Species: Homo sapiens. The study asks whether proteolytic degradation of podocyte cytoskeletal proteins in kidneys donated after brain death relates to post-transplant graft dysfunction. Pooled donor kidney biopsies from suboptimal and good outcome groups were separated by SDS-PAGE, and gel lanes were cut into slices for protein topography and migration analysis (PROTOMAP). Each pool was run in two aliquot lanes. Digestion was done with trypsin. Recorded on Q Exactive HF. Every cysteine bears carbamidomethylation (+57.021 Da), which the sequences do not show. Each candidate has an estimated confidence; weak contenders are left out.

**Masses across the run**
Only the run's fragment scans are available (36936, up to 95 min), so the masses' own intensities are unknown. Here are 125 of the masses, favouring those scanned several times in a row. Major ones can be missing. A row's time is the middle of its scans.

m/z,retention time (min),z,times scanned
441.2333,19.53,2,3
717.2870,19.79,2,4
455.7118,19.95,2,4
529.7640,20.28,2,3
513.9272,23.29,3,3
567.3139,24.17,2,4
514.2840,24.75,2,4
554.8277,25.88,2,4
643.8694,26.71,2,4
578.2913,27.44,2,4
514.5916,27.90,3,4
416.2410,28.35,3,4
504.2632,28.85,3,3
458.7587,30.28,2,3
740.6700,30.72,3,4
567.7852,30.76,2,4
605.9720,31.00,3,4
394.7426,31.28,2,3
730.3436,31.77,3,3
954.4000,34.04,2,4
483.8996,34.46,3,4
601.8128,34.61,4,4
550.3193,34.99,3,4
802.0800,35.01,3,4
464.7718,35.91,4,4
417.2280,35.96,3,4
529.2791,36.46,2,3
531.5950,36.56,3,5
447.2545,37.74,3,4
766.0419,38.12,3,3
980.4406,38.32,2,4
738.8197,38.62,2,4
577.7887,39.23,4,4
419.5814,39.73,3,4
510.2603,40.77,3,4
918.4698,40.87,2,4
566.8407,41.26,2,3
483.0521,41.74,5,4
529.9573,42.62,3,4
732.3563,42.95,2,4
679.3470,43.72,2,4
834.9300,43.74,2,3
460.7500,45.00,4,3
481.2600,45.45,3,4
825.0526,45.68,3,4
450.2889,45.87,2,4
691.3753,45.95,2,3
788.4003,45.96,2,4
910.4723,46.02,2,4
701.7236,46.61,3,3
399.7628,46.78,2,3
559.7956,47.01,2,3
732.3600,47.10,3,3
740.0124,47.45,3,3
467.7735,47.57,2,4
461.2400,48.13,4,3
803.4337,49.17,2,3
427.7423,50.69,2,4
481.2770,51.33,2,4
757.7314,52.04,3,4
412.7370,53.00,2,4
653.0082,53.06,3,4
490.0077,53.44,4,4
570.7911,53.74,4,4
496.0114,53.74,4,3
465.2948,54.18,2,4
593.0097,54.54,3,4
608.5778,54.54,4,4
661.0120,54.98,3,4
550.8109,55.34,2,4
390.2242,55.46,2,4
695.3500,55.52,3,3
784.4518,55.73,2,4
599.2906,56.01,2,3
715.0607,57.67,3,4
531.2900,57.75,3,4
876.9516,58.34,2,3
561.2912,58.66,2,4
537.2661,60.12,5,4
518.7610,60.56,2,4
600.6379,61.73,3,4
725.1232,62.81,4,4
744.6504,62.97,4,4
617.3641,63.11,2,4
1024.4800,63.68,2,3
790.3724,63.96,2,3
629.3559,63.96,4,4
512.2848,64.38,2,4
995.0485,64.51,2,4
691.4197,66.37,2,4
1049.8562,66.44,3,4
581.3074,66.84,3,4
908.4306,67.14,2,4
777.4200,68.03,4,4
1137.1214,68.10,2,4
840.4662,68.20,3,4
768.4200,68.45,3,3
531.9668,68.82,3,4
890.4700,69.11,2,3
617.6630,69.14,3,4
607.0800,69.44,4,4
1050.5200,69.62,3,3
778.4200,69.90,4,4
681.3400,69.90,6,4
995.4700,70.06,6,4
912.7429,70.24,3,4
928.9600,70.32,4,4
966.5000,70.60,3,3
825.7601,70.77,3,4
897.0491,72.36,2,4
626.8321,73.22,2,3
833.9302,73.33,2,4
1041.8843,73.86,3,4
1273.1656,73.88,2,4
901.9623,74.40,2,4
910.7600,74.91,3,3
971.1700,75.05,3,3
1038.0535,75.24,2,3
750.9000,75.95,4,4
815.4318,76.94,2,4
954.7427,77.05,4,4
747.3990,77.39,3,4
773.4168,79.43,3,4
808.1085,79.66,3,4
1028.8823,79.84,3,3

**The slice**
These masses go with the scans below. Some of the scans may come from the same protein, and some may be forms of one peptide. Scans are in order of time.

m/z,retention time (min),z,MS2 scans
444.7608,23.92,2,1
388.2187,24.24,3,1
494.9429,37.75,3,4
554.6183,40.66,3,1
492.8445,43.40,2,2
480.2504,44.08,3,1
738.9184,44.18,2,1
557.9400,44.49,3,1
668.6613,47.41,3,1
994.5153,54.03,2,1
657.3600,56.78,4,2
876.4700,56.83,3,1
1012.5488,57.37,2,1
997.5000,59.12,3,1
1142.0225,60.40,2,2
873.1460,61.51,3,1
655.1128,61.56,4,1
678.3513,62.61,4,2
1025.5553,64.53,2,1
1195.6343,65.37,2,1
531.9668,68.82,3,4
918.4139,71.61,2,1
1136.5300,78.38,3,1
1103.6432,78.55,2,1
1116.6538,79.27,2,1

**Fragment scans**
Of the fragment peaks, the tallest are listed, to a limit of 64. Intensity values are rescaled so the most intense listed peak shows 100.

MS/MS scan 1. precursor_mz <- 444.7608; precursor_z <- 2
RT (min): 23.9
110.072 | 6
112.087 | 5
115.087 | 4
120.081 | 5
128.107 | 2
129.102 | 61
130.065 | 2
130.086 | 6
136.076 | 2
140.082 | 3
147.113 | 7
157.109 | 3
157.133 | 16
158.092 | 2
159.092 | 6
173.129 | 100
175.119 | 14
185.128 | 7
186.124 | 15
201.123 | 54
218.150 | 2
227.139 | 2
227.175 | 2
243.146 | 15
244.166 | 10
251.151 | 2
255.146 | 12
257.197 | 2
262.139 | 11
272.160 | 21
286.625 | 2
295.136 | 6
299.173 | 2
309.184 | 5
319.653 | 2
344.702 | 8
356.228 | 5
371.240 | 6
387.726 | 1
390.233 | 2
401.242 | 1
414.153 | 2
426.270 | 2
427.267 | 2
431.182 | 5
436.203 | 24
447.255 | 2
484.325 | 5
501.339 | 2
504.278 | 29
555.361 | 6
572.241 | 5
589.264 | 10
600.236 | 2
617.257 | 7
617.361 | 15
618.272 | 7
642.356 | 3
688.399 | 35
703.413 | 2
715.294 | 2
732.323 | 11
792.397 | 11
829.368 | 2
Putative IDs:
1. SLALGGKKD, secure
From: Pyrroline-5-carboxylate reductase 2 (PYCR2, Q96C36)
Fragment matches: 262.139: y2 | 390.233: y3 | 447.255: y4 | 504.278: y5 | 617.361: y6 | 309.184: y6 2+ | 688.399: y7 | 344.702: y7 2+ | 401.242: y8 2+ | 201.123: b2 | 272.160: b3 | 173.129: a2 | 244.166: a3 | 157.133: int(LA-CO) | 185.128: int(LA) | 186.124: int(GK) | 243.146: int(GGK) | 257.197: int(KK) | 299.173: int(ALGG) | 356.228: int(LGGK) | 371.240: int(GGKK)

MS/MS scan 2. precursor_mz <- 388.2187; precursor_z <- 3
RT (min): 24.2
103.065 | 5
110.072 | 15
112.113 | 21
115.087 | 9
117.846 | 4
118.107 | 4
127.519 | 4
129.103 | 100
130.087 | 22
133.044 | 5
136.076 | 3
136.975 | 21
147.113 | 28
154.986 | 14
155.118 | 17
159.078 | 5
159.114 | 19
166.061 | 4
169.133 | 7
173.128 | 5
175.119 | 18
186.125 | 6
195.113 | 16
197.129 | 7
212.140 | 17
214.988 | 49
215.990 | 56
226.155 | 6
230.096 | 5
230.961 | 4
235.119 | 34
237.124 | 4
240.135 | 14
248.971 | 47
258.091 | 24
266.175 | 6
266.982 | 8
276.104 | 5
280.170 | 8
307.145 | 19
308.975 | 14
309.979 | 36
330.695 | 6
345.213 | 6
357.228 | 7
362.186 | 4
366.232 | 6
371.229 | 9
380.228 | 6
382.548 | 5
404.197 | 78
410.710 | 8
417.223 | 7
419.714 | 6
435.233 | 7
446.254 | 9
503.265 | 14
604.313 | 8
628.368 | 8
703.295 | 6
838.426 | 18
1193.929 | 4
Putative IDs:
1. (+26)-IGKPHTVPCK, favoured
From: Small ribosomal subunit protein uS5 (RPS2, P15880), if the peptide is right
Fragment matches: 147.113: y1 | 307.145: y2 | 404.197: y3 | 503.265: y4 | 604.313: y5 | 838.426: y7 | 419.714: y7 2+ | 197.129: b2 | 280.170: b5 2+ | 330.695: b6 2+ | 380.228: b7 2+ | 129.103: y1-H2O | 130.087: y1-NH3 | 362.186: y6-H2O 2+ | 410.710: y7-H2O 2+ | 371.229: b7-H2O 2+ | 112.113: a1 | 169.133: a2 | 382.548: parent-NH3 3+ | 435.233: int(PHTV) | 110.072: immonium H | 133.044: immonium C(cam)

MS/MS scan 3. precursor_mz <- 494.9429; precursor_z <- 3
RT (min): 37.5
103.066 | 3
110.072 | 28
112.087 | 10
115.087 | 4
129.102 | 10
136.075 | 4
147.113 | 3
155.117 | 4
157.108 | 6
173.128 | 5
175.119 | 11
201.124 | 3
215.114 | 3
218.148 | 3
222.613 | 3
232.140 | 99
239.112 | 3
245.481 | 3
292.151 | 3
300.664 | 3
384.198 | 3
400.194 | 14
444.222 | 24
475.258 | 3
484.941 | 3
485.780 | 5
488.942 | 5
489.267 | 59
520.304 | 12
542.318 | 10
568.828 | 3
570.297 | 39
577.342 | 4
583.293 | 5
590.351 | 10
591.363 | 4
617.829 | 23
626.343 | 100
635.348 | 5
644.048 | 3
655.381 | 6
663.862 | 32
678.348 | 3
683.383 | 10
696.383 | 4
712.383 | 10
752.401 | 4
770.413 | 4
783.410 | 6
Putative IDs:
1. RGGELGISLRPDGR, secure
From: Phenazine biosynthesis-like domain-containing protein (PBLD, P30039)
Fragment matches: 175.119: y1 | 232.140: y2 | 444.222: y4 | 222.613: y4 2+ | 300.664: y5 2+ | 542.318: y10 2+ | 635.348: y12 2+ | 663.862: y13 2+ | 400.194: b4 | 570.297: b6 | 683.383: b7 | 770.413: b8 | 520.304: b10 2+ | 568.828: b11 2+ | 626.343: b12 2+ | 157.108: y1-H2O | 215.114: y2-NH3 | 583.293: y5-NH3 | 292.151: y5-NH3 2+ | 696.383: y6-NH3 | 783.410: y7-NH3 | 752.401: b8-H2O | 617.829: b12-NH3 2+ | 488.942: parent-H2O 3+ | 489.267: parent-NH3 3+ | 173.128: int(IS-CO) | 201.124: int(IS) | 112.087: immonium R-NH3

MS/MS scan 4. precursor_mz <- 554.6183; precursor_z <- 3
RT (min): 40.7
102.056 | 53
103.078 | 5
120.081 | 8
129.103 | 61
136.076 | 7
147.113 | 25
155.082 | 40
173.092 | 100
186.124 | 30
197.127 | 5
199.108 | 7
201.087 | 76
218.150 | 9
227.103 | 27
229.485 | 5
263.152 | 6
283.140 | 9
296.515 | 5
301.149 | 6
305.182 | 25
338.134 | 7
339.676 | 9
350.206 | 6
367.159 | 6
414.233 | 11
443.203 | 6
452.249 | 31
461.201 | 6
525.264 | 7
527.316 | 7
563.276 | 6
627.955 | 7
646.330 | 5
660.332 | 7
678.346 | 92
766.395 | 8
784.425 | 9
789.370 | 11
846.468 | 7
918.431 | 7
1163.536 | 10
Putative IDs:
1. AELGKDLQEPEFSAK, secure
From: Histamine N-methyltransferase (HNMT, P50135)
Fragment matches: 147.113: y1 | 218.150: y2 | 305.182: y3 | 452.249: y4 | 678.346: y6 | 339.676: y6 2+ | 646.330: y11 2+ | 201.087: b2 | 129.103: y1-H2O | 563.276: y5-H2O | 660.332: y6-H2O | 789.370: y7-H2O | 173.092: a2 | 186.124: int(GK) | 199.108: int(EP-CO) | 227.103: int(EP) | 301.149: int(GKD) | 414.233: int(LGKD) | 461.201: int(PEFS) | 102.056: immonium E | 120.081: immonium F

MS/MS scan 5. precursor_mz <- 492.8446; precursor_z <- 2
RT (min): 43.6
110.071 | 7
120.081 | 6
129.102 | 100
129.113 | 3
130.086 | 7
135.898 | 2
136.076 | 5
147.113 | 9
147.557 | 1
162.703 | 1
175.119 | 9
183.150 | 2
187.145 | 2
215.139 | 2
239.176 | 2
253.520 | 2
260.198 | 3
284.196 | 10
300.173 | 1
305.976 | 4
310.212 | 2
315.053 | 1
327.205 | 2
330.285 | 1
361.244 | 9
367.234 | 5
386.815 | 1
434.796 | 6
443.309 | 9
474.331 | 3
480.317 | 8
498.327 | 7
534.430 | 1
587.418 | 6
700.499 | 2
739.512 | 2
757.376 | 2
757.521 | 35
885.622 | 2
Putative IDs:
1. VKGLILTLK, secure
From: Phenazine biosynthesis-like domain-containing protein (PBLD, P30039)
Fragment matches: 147.113: y1 | 260.198: y2 | 361.244: y3 | 474.331: y4 | 587.418: y5 | 700.499: y6 | 757.521: y7 | 885.622: y8 | 443.309: y8 2+ | 129.102: y1-H2O | 130.086: y1-NH3 | 739.512: y7-H2O | 434.796: y8-NH3 2+ | 284.196: int(GLI)

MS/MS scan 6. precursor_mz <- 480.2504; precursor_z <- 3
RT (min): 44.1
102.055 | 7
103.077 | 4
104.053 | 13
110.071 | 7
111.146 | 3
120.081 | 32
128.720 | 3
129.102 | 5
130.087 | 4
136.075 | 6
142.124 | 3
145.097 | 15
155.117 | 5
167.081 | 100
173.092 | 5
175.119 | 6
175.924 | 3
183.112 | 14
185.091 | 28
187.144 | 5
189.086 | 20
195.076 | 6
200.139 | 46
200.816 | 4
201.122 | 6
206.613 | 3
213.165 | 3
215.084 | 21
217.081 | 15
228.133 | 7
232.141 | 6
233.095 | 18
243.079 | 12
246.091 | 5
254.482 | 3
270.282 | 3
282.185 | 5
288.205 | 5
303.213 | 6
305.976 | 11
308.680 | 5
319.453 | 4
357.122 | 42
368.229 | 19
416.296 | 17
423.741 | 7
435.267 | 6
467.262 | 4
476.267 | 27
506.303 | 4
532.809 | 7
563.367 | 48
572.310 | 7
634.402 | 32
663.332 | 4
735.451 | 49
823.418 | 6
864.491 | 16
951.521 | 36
Putative IDs:
1. EMNLSETAFIRK, secure
From: Phenazine biosynthesis-like domain-containing protein (PBLD, P30039)
Fragment matches: 303.213: y2 | 416.296: y3 | 563.367: y4 | 282.185: y4 2+ | 634.402: y5 | 735.451: y6 | 368.229: y6 2+ | 864.491: y7 | 951.521: y8 | 476.267: y8 2+ | 532.809: y9 2+ | 129.102: y1-H2O | 130.087: y1-NH3 | 200.139: y3-NH3 2+ | 423.741: y7-H2O 2+ | 467.262: y8-H2O 2+ | 243.079: b2-H2O | 357.122: b3-H2O | 102.055: a1 | 233.095: a2 | 145.097: int(TA-CO) | 173.092: int(TA) | 183.112: int(LS-H2O) | 189.086: int(SE-CO) | 201.122: int(LS) | 217.081: int(SE) | 228.133: int(NL) | 246.091: int(MN) | 104.053: immonium M | 120.081: immonium F

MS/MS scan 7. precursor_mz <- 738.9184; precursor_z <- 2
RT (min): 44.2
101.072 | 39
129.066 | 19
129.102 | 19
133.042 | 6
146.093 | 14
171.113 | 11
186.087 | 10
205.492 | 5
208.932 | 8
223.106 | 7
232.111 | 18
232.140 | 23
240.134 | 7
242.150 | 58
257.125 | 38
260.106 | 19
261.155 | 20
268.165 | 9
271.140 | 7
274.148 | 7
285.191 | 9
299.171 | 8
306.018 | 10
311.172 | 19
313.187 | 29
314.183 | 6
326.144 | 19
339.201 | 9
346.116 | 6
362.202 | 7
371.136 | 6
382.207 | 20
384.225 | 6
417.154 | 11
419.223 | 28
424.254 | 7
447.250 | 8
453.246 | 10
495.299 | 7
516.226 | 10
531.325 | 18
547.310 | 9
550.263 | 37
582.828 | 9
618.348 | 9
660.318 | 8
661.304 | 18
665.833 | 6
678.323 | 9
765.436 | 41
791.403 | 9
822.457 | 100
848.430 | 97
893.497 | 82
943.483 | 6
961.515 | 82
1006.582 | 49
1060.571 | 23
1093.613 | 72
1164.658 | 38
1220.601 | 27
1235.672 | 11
Putative IDs:
1. AGLAASLAGPHSIVGR, secure
From: Extracellular superoxide dismutase [Cu-Zn] (SOD3, P08294)
Fragment matches: 232.140: y2 | 531.325: y5 | 765.436: y7 | 822.457: y8 | 893.497: y9 | 447.250: y9 2+ | 1006.582: y10 | 1093.613: y11 | 547.310: y11 2+ | 1164.658: y12 | 582.828: y12 2+ | 618.348: y13 2+ | 129.066: b2 | 242.150: b3 | 313.187: b4 | 384.225: b5 | 314.183: y3-NH3 | 453.246: b6-H2O | 101.072: a2 | 285.191: a4 | 171.113: int(GL) | 339.201: int(LAGP)

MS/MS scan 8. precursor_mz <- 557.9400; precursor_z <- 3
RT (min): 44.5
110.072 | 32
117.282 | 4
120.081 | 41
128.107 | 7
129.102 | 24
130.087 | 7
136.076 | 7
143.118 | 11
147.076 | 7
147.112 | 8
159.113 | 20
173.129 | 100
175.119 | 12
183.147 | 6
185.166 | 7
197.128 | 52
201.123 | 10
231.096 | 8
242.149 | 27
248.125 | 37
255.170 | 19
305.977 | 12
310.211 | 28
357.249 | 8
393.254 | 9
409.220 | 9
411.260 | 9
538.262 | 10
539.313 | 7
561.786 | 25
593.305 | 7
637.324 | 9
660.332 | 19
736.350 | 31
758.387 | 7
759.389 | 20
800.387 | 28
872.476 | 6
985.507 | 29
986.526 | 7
Putative IDs:
1. SLFSDHGKYVESFR, secure
From: Histamine N-methyltransferase (HNMT, P50135)
Fragment matches: 175.119: y1 | 409.220: y3 | 538.262: y4 | 637.324: y5 | 800.387: y6 | 985.507: y8 | 561.786: y9 2+ | 736.350: y12 2+ | 201.123: b2 | 173.129: a2 | 110.072: immonium H | 120.081: immonium F | 136.076: immonium Y

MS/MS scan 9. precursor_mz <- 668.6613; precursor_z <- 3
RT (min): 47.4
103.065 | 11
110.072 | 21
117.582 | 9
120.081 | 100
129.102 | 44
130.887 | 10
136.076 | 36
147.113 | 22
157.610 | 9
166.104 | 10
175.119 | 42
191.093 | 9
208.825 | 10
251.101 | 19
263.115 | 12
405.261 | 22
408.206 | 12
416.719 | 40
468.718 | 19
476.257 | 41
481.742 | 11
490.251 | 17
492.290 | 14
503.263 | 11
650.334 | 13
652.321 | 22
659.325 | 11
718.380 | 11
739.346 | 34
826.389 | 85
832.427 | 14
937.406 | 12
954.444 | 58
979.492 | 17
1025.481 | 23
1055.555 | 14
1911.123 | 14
Putative IDs:
1. (+26)-KLHPTDNFAQSSCFGLR, uncertain
From: Phenazine biosynthesis-like domain-containing protein (PBLD, P30039), if the peptide is right
Fragment matches: 175.119: y1 | 492.290: y4 | 652.321: y5 | 739.346: y6 | 826.389: y7 | 954.444: y8 | 1025.481: y9 | 405.261: b3 | 718.380: b6 | 832.427: b7 | 416.719: b7 2+ | 979.492: b8 | 490.251: b8 2+ | 937.406: y8-NH3 | 468.718: y8-H2O 2+ | 408.206: b7-NH3 2+ | 481.742: b8-NH3 2+ | 110.072: immonium H | 120.081: immonium F

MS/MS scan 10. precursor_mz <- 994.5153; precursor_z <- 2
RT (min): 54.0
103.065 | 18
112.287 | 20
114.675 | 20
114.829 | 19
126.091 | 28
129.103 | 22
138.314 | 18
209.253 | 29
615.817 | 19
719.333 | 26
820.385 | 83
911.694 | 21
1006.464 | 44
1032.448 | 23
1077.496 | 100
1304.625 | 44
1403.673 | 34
Putative IDs: no reliable match

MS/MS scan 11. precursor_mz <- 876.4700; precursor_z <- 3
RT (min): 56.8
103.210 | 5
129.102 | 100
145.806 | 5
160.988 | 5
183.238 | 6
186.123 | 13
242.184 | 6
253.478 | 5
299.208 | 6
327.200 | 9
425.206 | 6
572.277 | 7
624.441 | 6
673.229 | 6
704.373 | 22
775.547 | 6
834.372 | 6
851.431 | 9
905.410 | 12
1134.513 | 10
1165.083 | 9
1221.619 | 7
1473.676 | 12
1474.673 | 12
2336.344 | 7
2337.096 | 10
Putative IDs:
1. VKGLILTLKGEPGGQTQAFDFYSR selected as M+2, favoured
2. VKGLILTLKGEPGGQ(deam)TQAFDFYSR selected as M+1, outside chance
A deamidated peptide is hard to tell from a heavier isotope of the unmodified one.
From: Phenazine biosynthesis-like domain-containing protein (PBLD, P30039)
Fragment matches, assuming the first: 425.206: y3 | 572.277: y4 | 834.372: y6 | 905.410: y7 | 1134.513: y9 | 1473.676: y13 | 624.441: b6 | 1474.673: y13 isotope

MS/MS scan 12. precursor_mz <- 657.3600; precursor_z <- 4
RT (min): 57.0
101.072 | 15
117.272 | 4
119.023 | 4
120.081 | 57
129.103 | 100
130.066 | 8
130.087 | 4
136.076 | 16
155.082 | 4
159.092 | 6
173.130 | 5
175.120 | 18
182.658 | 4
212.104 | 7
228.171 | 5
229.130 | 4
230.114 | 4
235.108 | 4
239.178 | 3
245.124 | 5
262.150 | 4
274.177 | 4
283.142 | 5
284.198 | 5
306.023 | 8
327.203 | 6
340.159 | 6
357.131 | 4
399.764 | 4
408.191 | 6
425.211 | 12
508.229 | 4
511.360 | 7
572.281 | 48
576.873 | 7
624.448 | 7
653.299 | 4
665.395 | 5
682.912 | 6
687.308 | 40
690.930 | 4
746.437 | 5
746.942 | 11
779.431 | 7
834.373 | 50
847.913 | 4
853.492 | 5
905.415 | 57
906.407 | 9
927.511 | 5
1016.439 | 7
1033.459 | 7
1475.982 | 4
Putative IDs:
1. VKGLILTLKGEPGGQTQAFDFYSR selected as M+1, probable
From: Phenazine biosynthesis-like domain-containing protein (PBLD, P30039)
Fragment matches: 175.120: y1 | 262.150: y2 | 425.211: y3 | 572.281: y4 | 687.308: y5 | 834.373: y6 | 905.415: y7 | 1033.459: y8 | 228.171: b2 | 511.360: b5 | 624.448: b6 | 576.873: b11 2+ | 746.437: b15 2+ | 245.124: y2-NH3 | 408.191: y3-NH3 | 1016.439: y8-NH3 | 508.229: y8-H2O 2+ | 155.082: int(PG) | 212.104: int(PGG) | 230.114: int(QT) | 284.198: int(GLI) | 340.159: int(PGGQ) | 101.072: immonium Q | 120.081: immonium F | 136.076: immonium Y | 746.942: b15 2+ isotope

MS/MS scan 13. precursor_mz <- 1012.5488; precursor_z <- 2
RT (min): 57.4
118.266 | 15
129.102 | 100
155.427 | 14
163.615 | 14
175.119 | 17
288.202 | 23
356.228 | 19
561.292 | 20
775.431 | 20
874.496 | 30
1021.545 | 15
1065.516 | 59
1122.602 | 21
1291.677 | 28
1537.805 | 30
Putative IDs:
1. IKNMNSTLTFVTLSGELR, probable
From: Phenazine biosynthesis-like domain-containing protein (PBLD, P30039)
Fragment matches: 175.119: y1 | 288.202: y2 | 561.292: y5 | 775.431: y7 | 874.496: y8 | 1122.602: y10 | 1537.805: y14 | 356.228: b3

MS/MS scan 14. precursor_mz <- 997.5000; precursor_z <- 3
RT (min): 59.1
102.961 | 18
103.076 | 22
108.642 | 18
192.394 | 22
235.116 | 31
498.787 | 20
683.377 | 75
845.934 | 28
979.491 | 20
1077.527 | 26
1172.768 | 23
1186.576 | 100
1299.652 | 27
Putative IDs:
1. RTPQSIPYQDLPHLVNADGQYLFCR selected as M+2, uncertain
2. RTPQSIPYQDLPHLVN(deam)ADGQYLFCR selected as M+1, outside chance
A deamidated peptide is hard to tell from a heavier isotope of the unmodified one.
From: Monoglyceride lipase (MGLL, Q99685), if the peptide is right
Fragment matches, assuming the first: 683.377: b6 | 1186.576: b10 | 1299.652: b11

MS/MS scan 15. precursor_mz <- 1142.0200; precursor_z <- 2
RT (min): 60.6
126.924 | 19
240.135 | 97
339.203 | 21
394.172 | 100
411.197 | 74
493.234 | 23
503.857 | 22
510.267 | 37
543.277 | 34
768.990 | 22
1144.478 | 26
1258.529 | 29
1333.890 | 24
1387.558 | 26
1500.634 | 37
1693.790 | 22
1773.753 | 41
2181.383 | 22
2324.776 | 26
Putative IDs:
1. GNPAAVCLLENELDEDMHQK, probable
From: Phenazine biosynthesis-like domain-containing protein (PBLD, P30039)
Fragment matches: 543.277: y4 | 1144.478: y9 | 1258.529: y10 | 1387.558: y11 | 1500.634: y12 | 1773.753: y14 | 411.197: b5 | 510.267: b6 | 394.172: b5-NH3 | 493.234: b6-NH3

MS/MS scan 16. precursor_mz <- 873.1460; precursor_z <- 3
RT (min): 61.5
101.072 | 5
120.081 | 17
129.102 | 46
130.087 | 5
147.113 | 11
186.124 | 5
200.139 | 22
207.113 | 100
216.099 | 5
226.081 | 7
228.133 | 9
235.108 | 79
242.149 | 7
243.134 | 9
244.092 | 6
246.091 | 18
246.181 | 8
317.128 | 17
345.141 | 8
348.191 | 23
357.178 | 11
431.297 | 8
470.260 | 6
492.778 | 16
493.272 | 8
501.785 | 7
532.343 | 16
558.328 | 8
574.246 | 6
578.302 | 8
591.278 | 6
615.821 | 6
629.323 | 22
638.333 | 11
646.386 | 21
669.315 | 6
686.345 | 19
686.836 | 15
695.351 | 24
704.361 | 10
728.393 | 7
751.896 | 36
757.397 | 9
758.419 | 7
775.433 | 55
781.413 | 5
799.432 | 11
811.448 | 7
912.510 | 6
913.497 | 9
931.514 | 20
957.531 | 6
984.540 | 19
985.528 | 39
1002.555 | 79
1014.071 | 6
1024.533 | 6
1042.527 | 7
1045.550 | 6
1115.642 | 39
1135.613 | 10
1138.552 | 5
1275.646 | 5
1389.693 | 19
Putative IDs:
1. SFLENLKVNTENLLQVENTGKVK, secure
From: Phenazine biosynthesis-like domain-containing protein (PBLD, P30039)
Fragment matches: 147.113: y1 | 246.181: y2 | 431.297: y4 | 532.343: y5 | 646.386: y6 | 775.433: y7 | 1002.555: y9 | 501.785: y9 2+ | 1115.642: y10 | 558.328: y10 2+ | 957.531: y17 2+ | 1014.071: y18 2+ | 1135.613: y20 2+ | 235.108: b2 | 348.191: b3 | 591.278: b5 | 704.361: b6 | 931.514: b8 | 1045.550: b9 | 1275.646: b11 | 638.333: b11 2+ | 1389.693: b12 | 695.351: b12 2+ | 751.896: b13 2+ | 129.102: y1-H2O | 130.087: y1-NH3 | 984.540: y9-H2O | 985.528: y9-NH3 | 492.778: y9-H2O 2+ | 493.272: y9-NH3 2+ | 574.246: b5-NH3 | 686.345: b6-H2O | 913.497: b8-H2O | 629.323: b11-H2O 2+ | 686.836: b12-NH3 2+ | 799.432: b14-H2O 2+ | 207.113: a2 | 186.124: int(GK) | 200.139: int(NL-CO) | 216.099: int(NT) | 226.081: int(EN-H2O) | 228.133: int(NL) | 242.149: int(LQ) | 243.134: int(LE) | 244.092: int(EN) | 345.141: int(NTE) | 357.178: int(LEN) | 470.260: int(LENL) | 101.072: immonium Q | 120.081: immonium F

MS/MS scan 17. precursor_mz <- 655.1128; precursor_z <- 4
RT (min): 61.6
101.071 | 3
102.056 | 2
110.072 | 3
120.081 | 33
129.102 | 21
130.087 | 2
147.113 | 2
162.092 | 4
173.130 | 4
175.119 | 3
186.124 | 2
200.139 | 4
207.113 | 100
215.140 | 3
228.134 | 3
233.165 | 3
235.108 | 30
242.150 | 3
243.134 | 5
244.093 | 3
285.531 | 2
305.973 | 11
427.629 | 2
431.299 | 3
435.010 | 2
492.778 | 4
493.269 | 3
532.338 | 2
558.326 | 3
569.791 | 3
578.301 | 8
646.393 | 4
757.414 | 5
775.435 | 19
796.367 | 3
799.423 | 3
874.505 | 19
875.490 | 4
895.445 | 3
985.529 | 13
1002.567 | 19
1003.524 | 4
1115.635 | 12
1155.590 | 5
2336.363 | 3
Same neutral mass as scan 16, at another charge and at about the same time. Recurring here: that scan's y1, y4, y5, y6, y7, y9, y10 and y10 2+.
Putative IDs:
1. SFLENLKVNTENLLQVENTGKVK, probable
From: Phenazine biosynthesis-like domain-containing protein (PBLD, P30039)
Fragment matches: 147.113: y1 | 431.299: y4 | 532.338: y5 | 646.393: y6 | 775.435: y7 | 874.505: y8 | 1002.567: y9 | 1115.635: y10 | 558.326: y10 2+ | 757.414: y20 3+ | 235.108: b2 | 129.102: y1-H2O | 130.087: y1-NH3 | 985.529: y9-NH3 | 492.778: y9-H2O 2+ | 493.269: y9-NH3 2+ | 799.423: b14-H2O 2+ | 207.113: a2 | 186.124: int(GK) | 200.139: int(NL-CO) | 215.140: int(LE-CO) | 228.134: int(NL) | 242.150: int(LQ) | 243.134: int(LE) | 244.093: int(EN) | 101.071: immonium Q | 102.056: immonium E | 120.081: immonium F

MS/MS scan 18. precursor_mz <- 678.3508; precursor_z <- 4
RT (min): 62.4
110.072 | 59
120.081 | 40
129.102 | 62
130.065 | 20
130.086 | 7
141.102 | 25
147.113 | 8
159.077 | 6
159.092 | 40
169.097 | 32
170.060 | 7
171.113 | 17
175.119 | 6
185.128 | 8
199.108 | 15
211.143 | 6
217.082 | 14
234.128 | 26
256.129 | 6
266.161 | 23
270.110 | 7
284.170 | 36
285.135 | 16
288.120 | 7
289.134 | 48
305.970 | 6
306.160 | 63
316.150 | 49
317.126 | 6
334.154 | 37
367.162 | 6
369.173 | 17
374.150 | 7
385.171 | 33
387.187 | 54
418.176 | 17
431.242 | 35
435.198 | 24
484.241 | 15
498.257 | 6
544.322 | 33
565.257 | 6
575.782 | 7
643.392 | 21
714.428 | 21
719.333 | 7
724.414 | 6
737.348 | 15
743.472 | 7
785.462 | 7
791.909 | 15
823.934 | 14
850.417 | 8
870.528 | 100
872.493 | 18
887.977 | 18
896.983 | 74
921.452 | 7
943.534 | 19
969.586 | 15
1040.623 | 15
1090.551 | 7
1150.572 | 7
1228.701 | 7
Putative IDs:
1. WFTPASEVPLCGHATLASAAVLFHK, secure
From: Phenazine biosynthesis-like domain-containing protein (PBLD, P30039)
Fragment matches: 147.113: y1 | 284.170: y2 | 431.242: y3 | 544.322: y4 | 643.392: y5 | 714.428: y6 | 785.462: y7 | 872.493: y8 | 943.534: y9 | 1228.701: y12 | 791.909: y15 2+ | 896.983: y17 2+ | 334.154: b2 | 435.198: b3 | 129.102: y1-H2O | 130.086: y1-NH3 | 266.161: y2-H2O | 887.977: y17-H2O 2+ | 306.160: a2 | 141.102: int(PA-CO) | 159.077: int(AS) | 169.097: int(PA) | 171.113: int(AV) | 185.128: int(LA) | 199.108: int(TP) | 211.143: int(PL) | 217.082: int(SE) | 256.129: int(PAS) | 270.110: int(ASE-H2O) | 285.135: int(FH) | 288.120: int(ASE) | 316.150: int(SEV) | 385.171: int(PASE) | 387.187: int(ASEV) | 484.241: int(PASEV) | 565.257: int(PLCGH) | 110.072: immonium H | 120.081: immonium F | 159.092: immonium W

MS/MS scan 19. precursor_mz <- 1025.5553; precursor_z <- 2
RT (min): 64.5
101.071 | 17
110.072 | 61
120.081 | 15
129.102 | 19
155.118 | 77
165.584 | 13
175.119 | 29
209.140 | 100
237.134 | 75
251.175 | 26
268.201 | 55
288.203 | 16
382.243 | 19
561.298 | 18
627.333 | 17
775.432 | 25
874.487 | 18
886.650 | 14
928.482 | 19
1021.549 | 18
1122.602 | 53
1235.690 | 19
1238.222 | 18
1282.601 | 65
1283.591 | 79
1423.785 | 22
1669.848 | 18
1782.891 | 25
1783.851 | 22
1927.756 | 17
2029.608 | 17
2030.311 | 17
Against scan 13, the neutral mass is about 26.01 Da heavier. Shared peaks include that scan's y1, y2, y5, y7, y8 and y10. Shifted by that mass: that scan's b3 to 382.243.
Putative IDs:
1. (+26)-IKNMNSTLTFVTLSGELR, probable
From: Phenazine biosynthesis-like domain-containing protein (PBLD, P30039)
Fragment matches: 175.119: y1 | 288.203: y2 | 561.298: y5 | 775.432: y7 | 874.487: y8 | 1021.549: y9 | 1122.602: y10 | 1235.690: y11 | 1423.785: y13 | 1782.891: y16 | 268.201: b2 | 382.243: b3 | 627.333: b5 | 928.482: b8 | 251.175: b2-NH3 | 120.081: immonium F

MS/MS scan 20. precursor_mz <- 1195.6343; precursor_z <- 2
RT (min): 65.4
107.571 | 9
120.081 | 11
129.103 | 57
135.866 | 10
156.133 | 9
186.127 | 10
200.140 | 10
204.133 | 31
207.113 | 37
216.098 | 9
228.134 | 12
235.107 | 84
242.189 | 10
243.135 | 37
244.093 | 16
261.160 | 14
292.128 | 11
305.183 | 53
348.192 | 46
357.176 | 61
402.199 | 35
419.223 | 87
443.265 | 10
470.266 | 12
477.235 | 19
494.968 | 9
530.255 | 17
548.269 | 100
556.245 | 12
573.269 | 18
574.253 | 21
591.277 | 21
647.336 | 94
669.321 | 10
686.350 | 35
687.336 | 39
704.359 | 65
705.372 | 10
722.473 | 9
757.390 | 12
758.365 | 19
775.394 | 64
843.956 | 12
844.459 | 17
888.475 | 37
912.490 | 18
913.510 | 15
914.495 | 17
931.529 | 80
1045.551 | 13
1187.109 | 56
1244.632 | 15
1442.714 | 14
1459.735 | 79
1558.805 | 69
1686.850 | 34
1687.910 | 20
Compared with scan 16, this peptide measures about 227.16 Da lighter. Recurring here: that scan's b2, b3, b5, b6, b8 and b9. Shifted by that mass: that scan's y4 to 204.133 (y2 here), y5 to 305.183 (y3 here), y6 to 419.223 (y4 here), y7 to 548.269 (y5 here), y9 to 775.394 (y7 here).
Putative IDs:
1. SFLENLKVNTENLLQVENTGK, secure
From: Phenazine biosynthesis-like domain-containing protein (PBLD, P30039)
Fragment matches: 204.133: y2 | 305.183: y3 | 419.223: y4 | 548.269: y5 | 647.336: y6 | 775.394: y7 | 888.475: y8 | 1244.632: y11 | 1459.735: y13 | 1558.805: y14 | 843.956: y15 2+ | 235.107: b2 | 348.192: b3 | 477.235: b4 | 591.277: b5 | 704.359: b6 | 931.529: b8 | 1045.551: b9 | 129.103: y1-H2O | 402.199: y4-NH3 | 530.255: y5-H2O | 757.390: y7-H2O | 758.365: y7-NH3 | 1442.714: y13-NH3 | 573.269: b5-H2O | 574.253: b5-NH3 | 686.350: b6-H2O | 687.336: b6-NH3 | 913.510: b8-H2O | 914.495: b8-NH3 | 207.113: a2 | 1187.109: parent-NH3 2+ | 200.140: int(NL-CO) | 216.098: int(NT) | 228.134: int(NL) | 243.135: int(LE) | 244.093: int(EN) | 261.160: int(FL) | 357.176: int(LEN) | 120.081: immonium F | 844.459: y15 2+ isotope

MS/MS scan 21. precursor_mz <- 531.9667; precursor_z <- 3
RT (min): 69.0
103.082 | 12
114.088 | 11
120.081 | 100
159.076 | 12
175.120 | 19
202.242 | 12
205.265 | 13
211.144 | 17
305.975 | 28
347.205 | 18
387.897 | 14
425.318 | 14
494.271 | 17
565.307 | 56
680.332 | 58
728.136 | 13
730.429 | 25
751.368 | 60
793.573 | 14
Putative IDs:
1. MKLPIFIADAFTAR, secure
From: Phenazine biosynthesis-like domain-containing protein (PBLD, P30039)
Fragment matches: 175.120: y1 | 347.205: y3 | 494.271: y4 | 565.307: y5 | 680.332: y6 | 751.368: y7 | 730.429: b6 | 211.144: int(LP) | 120.081: immonium F

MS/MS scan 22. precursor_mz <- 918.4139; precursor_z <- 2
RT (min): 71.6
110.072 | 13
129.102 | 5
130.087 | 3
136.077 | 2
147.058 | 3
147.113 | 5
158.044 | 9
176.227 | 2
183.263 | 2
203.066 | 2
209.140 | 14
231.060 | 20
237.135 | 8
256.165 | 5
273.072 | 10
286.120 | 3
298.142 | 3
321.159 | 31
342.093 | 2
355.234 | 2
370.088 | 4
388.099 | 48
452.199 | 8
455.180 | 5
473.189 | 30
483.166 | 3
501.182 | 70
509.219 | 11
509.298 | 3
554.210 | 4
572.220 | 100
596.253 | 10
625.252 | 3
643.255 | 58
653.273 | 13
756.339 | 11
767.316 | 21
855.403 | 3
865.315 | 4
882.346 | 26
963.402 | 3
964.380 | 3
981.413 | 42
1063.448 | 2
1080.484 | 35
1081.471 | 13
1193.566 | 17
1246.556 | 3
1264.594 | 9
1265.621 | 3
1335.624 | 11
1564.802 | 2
Putative IDs: not identified

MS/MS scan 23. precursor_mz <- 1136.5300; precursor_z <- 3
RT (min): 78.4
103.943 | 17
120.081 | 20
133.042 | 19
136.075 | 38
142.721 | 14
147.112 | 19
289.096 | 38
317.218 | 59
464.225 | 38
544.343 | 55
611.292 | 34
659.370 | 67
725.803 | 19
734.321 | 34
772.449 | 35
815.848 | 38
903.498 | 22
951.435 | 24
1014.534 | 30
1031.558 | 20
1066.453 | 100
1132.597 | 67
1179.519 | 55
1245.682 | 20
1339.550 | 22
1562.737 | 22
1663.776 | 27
Putative IDs:
1. YGSRFPQDDLCQYITSDDLTQMLDNLGLK selected as M+1, secure
From: Histamine N-methyltransferase (HNMT, P50135)
Fragment matches: 147.112: y1 | 317.218: y3 | 544.343: y5 | 659.370: y6 | 772.449: y7 | 903.498: y8 | 1031.558: y9 | 1132.597: y10 | 1245.682: y11 | 464.225: b4 | 611.292: b5 | 951.435: b8 | 1066.453: b9 | 1179.519: b10 | 1339.550: b11 | 734.321: b12 2+ | 815.848: b13 2+ | 1014.534: y9-NH3 | 725.803: b12-NH3 2+ | 289.096: int(CQ) | 120.081: immonium F | 133.042: immonium C(cam) | 136.075: immonium Y

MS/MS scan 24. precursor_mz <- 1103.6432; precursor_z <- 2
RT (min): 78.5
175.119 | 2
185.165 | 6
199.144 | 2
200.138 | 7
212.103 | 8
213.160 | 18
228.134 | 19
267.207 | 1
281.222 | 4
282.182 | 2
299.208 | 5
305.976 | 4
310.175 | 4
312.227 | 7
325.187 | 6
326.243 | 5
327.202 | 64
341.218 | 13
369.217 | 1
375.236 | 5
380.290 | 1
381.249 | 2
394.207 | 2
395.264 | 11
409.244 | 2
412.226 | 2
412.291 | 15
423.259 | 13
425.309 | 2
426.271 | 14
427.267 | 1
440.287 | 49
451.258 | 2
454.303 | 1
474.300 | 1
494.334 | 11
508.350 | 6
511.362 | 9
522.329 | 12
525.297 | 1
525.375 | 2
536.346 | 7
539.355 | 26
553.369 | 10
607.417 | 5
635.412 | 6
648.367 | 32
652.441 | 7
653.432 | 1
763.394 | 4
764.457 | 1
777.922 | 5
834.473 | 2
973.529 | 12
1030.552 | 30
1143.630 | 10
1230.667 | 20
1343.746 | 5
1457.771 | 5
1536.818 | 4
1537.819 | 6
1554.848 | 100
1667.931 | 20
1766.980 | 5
Putative IDs:
1. VLNLVLPNLSLGPIDSSVLSR, secure
From: Monoglyceride lipase (MGLL, Q99685)
Fragment matches: 175.119: y1 | 375.236: y3 | 474.300: y4 | 648.367: y6 | 763.394: y7 | 973.529: y9 | 1030.552: y10 | 1143.630: y11 | 1230.667: y12 | 1343.746: y13 | 1554.848: y15 | 777.922: y15 2+ | 1667.931: y16 | 834.473: y16 2+ | 1766.980: y17 | 213.160: b2 | 327.202: b3 | 440.287: b4 | 539.355: b5 | 652.441: b6 | 1536.818: y15-H2O | 1537.819: y15-NH3 | 310.175: b3-NH3 | 423.259: b4-NH3 | 522.329: b5-NH3 | 635.412: b6-NH3 | 185.165: a2 | 299.208: a3 | 412.291: a4 | 511.362: a5 | 200.138: int(LN-CO) | 212.103: int(PN) | 228.134: int(LN) | 325.187: int(LPN) | 326.243: int(LVL) | 341.218: int(LNL) | 381.249: int(LGPI)

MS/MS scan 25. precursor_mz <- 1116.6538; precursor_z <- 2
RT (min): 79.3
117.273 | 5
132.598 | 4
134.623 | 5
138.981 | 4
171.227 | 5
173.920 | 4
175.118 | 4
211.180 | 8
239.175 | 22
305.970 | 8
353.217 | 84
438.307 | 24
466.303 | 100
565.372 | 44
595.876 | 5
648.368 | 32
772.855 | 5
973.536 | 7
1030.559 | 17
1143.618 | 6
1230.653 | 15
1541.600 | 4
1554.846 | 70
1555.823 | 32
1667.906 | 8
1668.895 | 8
Relative to scan 24, this peptide measures about 26.02 Da heavier. Recurring here: that scan's y1, y6, y9, y10, y11, y12, y15 and y16. Shifted by that mass: that scan's b2 to 239.175, b3 to 353.217, b4 to 466.303, b5 to 565.372.
Putative IDs:
1. (+26)-VLNLVLPNLSLGPIDSSVLSR, probable
From: Monoglyceride lipase (MGLL, Q99685)
Fragment matches: 175.118: y1 | 648.368: y6 | 973.536: y9 | 1030.559: y10 | 1143.618: y11 | 1230.653: y12 | 1554.846: y15 | 1667.906: y16 | 239.175: b2 | 353.217: b3 | 466.303: b4 | 565.372: b5 | 211.180: a2 | 438.307: a4 | 1668.895: y16 isotope

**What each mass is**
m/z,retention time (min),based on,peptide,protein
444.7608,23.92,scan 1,SLALGGKKD,PYCR2
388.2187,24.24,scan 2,(+26)-IGKPHTVPCK (uncertain),"RPS2, if the peptide is right"
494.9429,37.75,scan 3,RGGELGISLRPDGR,PBLD
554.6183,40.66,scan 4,AELGKDLQEPEFSAK,HNMT
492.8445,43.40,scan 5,VKGLILTLK,PBLD
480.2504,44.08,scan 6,EMNLSETAFIRK,PBLD
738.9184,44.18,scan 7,AGLAASLAGPHSIVGR,SOD3
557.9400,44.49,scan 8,SLFSDHGKYVESFR,HNMT
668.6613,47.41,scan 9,(+26)-KLHPTDNFAQSSCFGLR (uncertain),"PBLD, if the peptide is right"
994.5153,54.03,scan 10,unknown,-
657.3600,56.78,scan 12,VKGLILTLKGEPGGQTQAFDFYSR selected as M+1,PBLD
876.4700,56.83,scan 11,VKGLILTLKGEPGGQTQAFDFYSR selected as M+2 (uncertain),PBLD
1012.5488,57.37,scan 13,IKNMNSTLTFVTLSGELR,PBLD
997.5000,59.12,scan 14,RTPQSIPYQDLPHLVNADGQYLFCR selected as M+2 (uncertain),"MGLL, if the peptide is right"
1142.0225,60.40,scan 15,GNPAAVCLLENELDEDMHQK,PBLD
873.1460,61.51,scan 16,SFLENLKVNTENLLQVENTGKVK,PBLD
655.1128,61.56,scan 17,SFLENLKVNTENLLQVENTGKVK,PBLD
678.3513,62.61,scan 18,WFTPASEVPLCGHATLASAAVLFHK,PBLD
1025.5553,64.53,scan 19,(+26)-IKNMNSTLTFVTLSGELR,PBLD
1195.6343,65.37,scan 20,SFLENLKVNTENLLQVENTGK,PBLD
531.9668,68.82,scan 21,MKLPIFIADAFTAR,PBLD
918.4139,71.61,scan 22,unknown,-
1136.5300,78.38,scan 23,YGSRFPQDDLCQYITSDDLTQMLDNLGLK selected as M+1,HNMT
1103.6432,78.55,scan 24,VLNLVLPNLSLGPIDSSVLSR,MGLL
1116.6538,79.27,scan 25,(+26)-VLNLVLPNLSLGPIDSSVLSR,MGLL

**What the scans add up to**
- Scans 3, 5, 6, 11, 12, 13, 15, 16, 17, 18, 19, 20 and 21: 10 peptides of Phenazine biosynthesis-like domain-containing protein (PBLD, P30039). These scans cover residues 1-14, 18-37, 41-52, 69-111, 172-216 and 258-271 of its 288 residues. Scan 9 may belong here too.
- Scans 4, 8 and 23: 3 peptides of Histamine N-methyltransferase (HNMT, P50135). These scans cover residues 7-20, 186-214 and 260-274 of its 292 residues.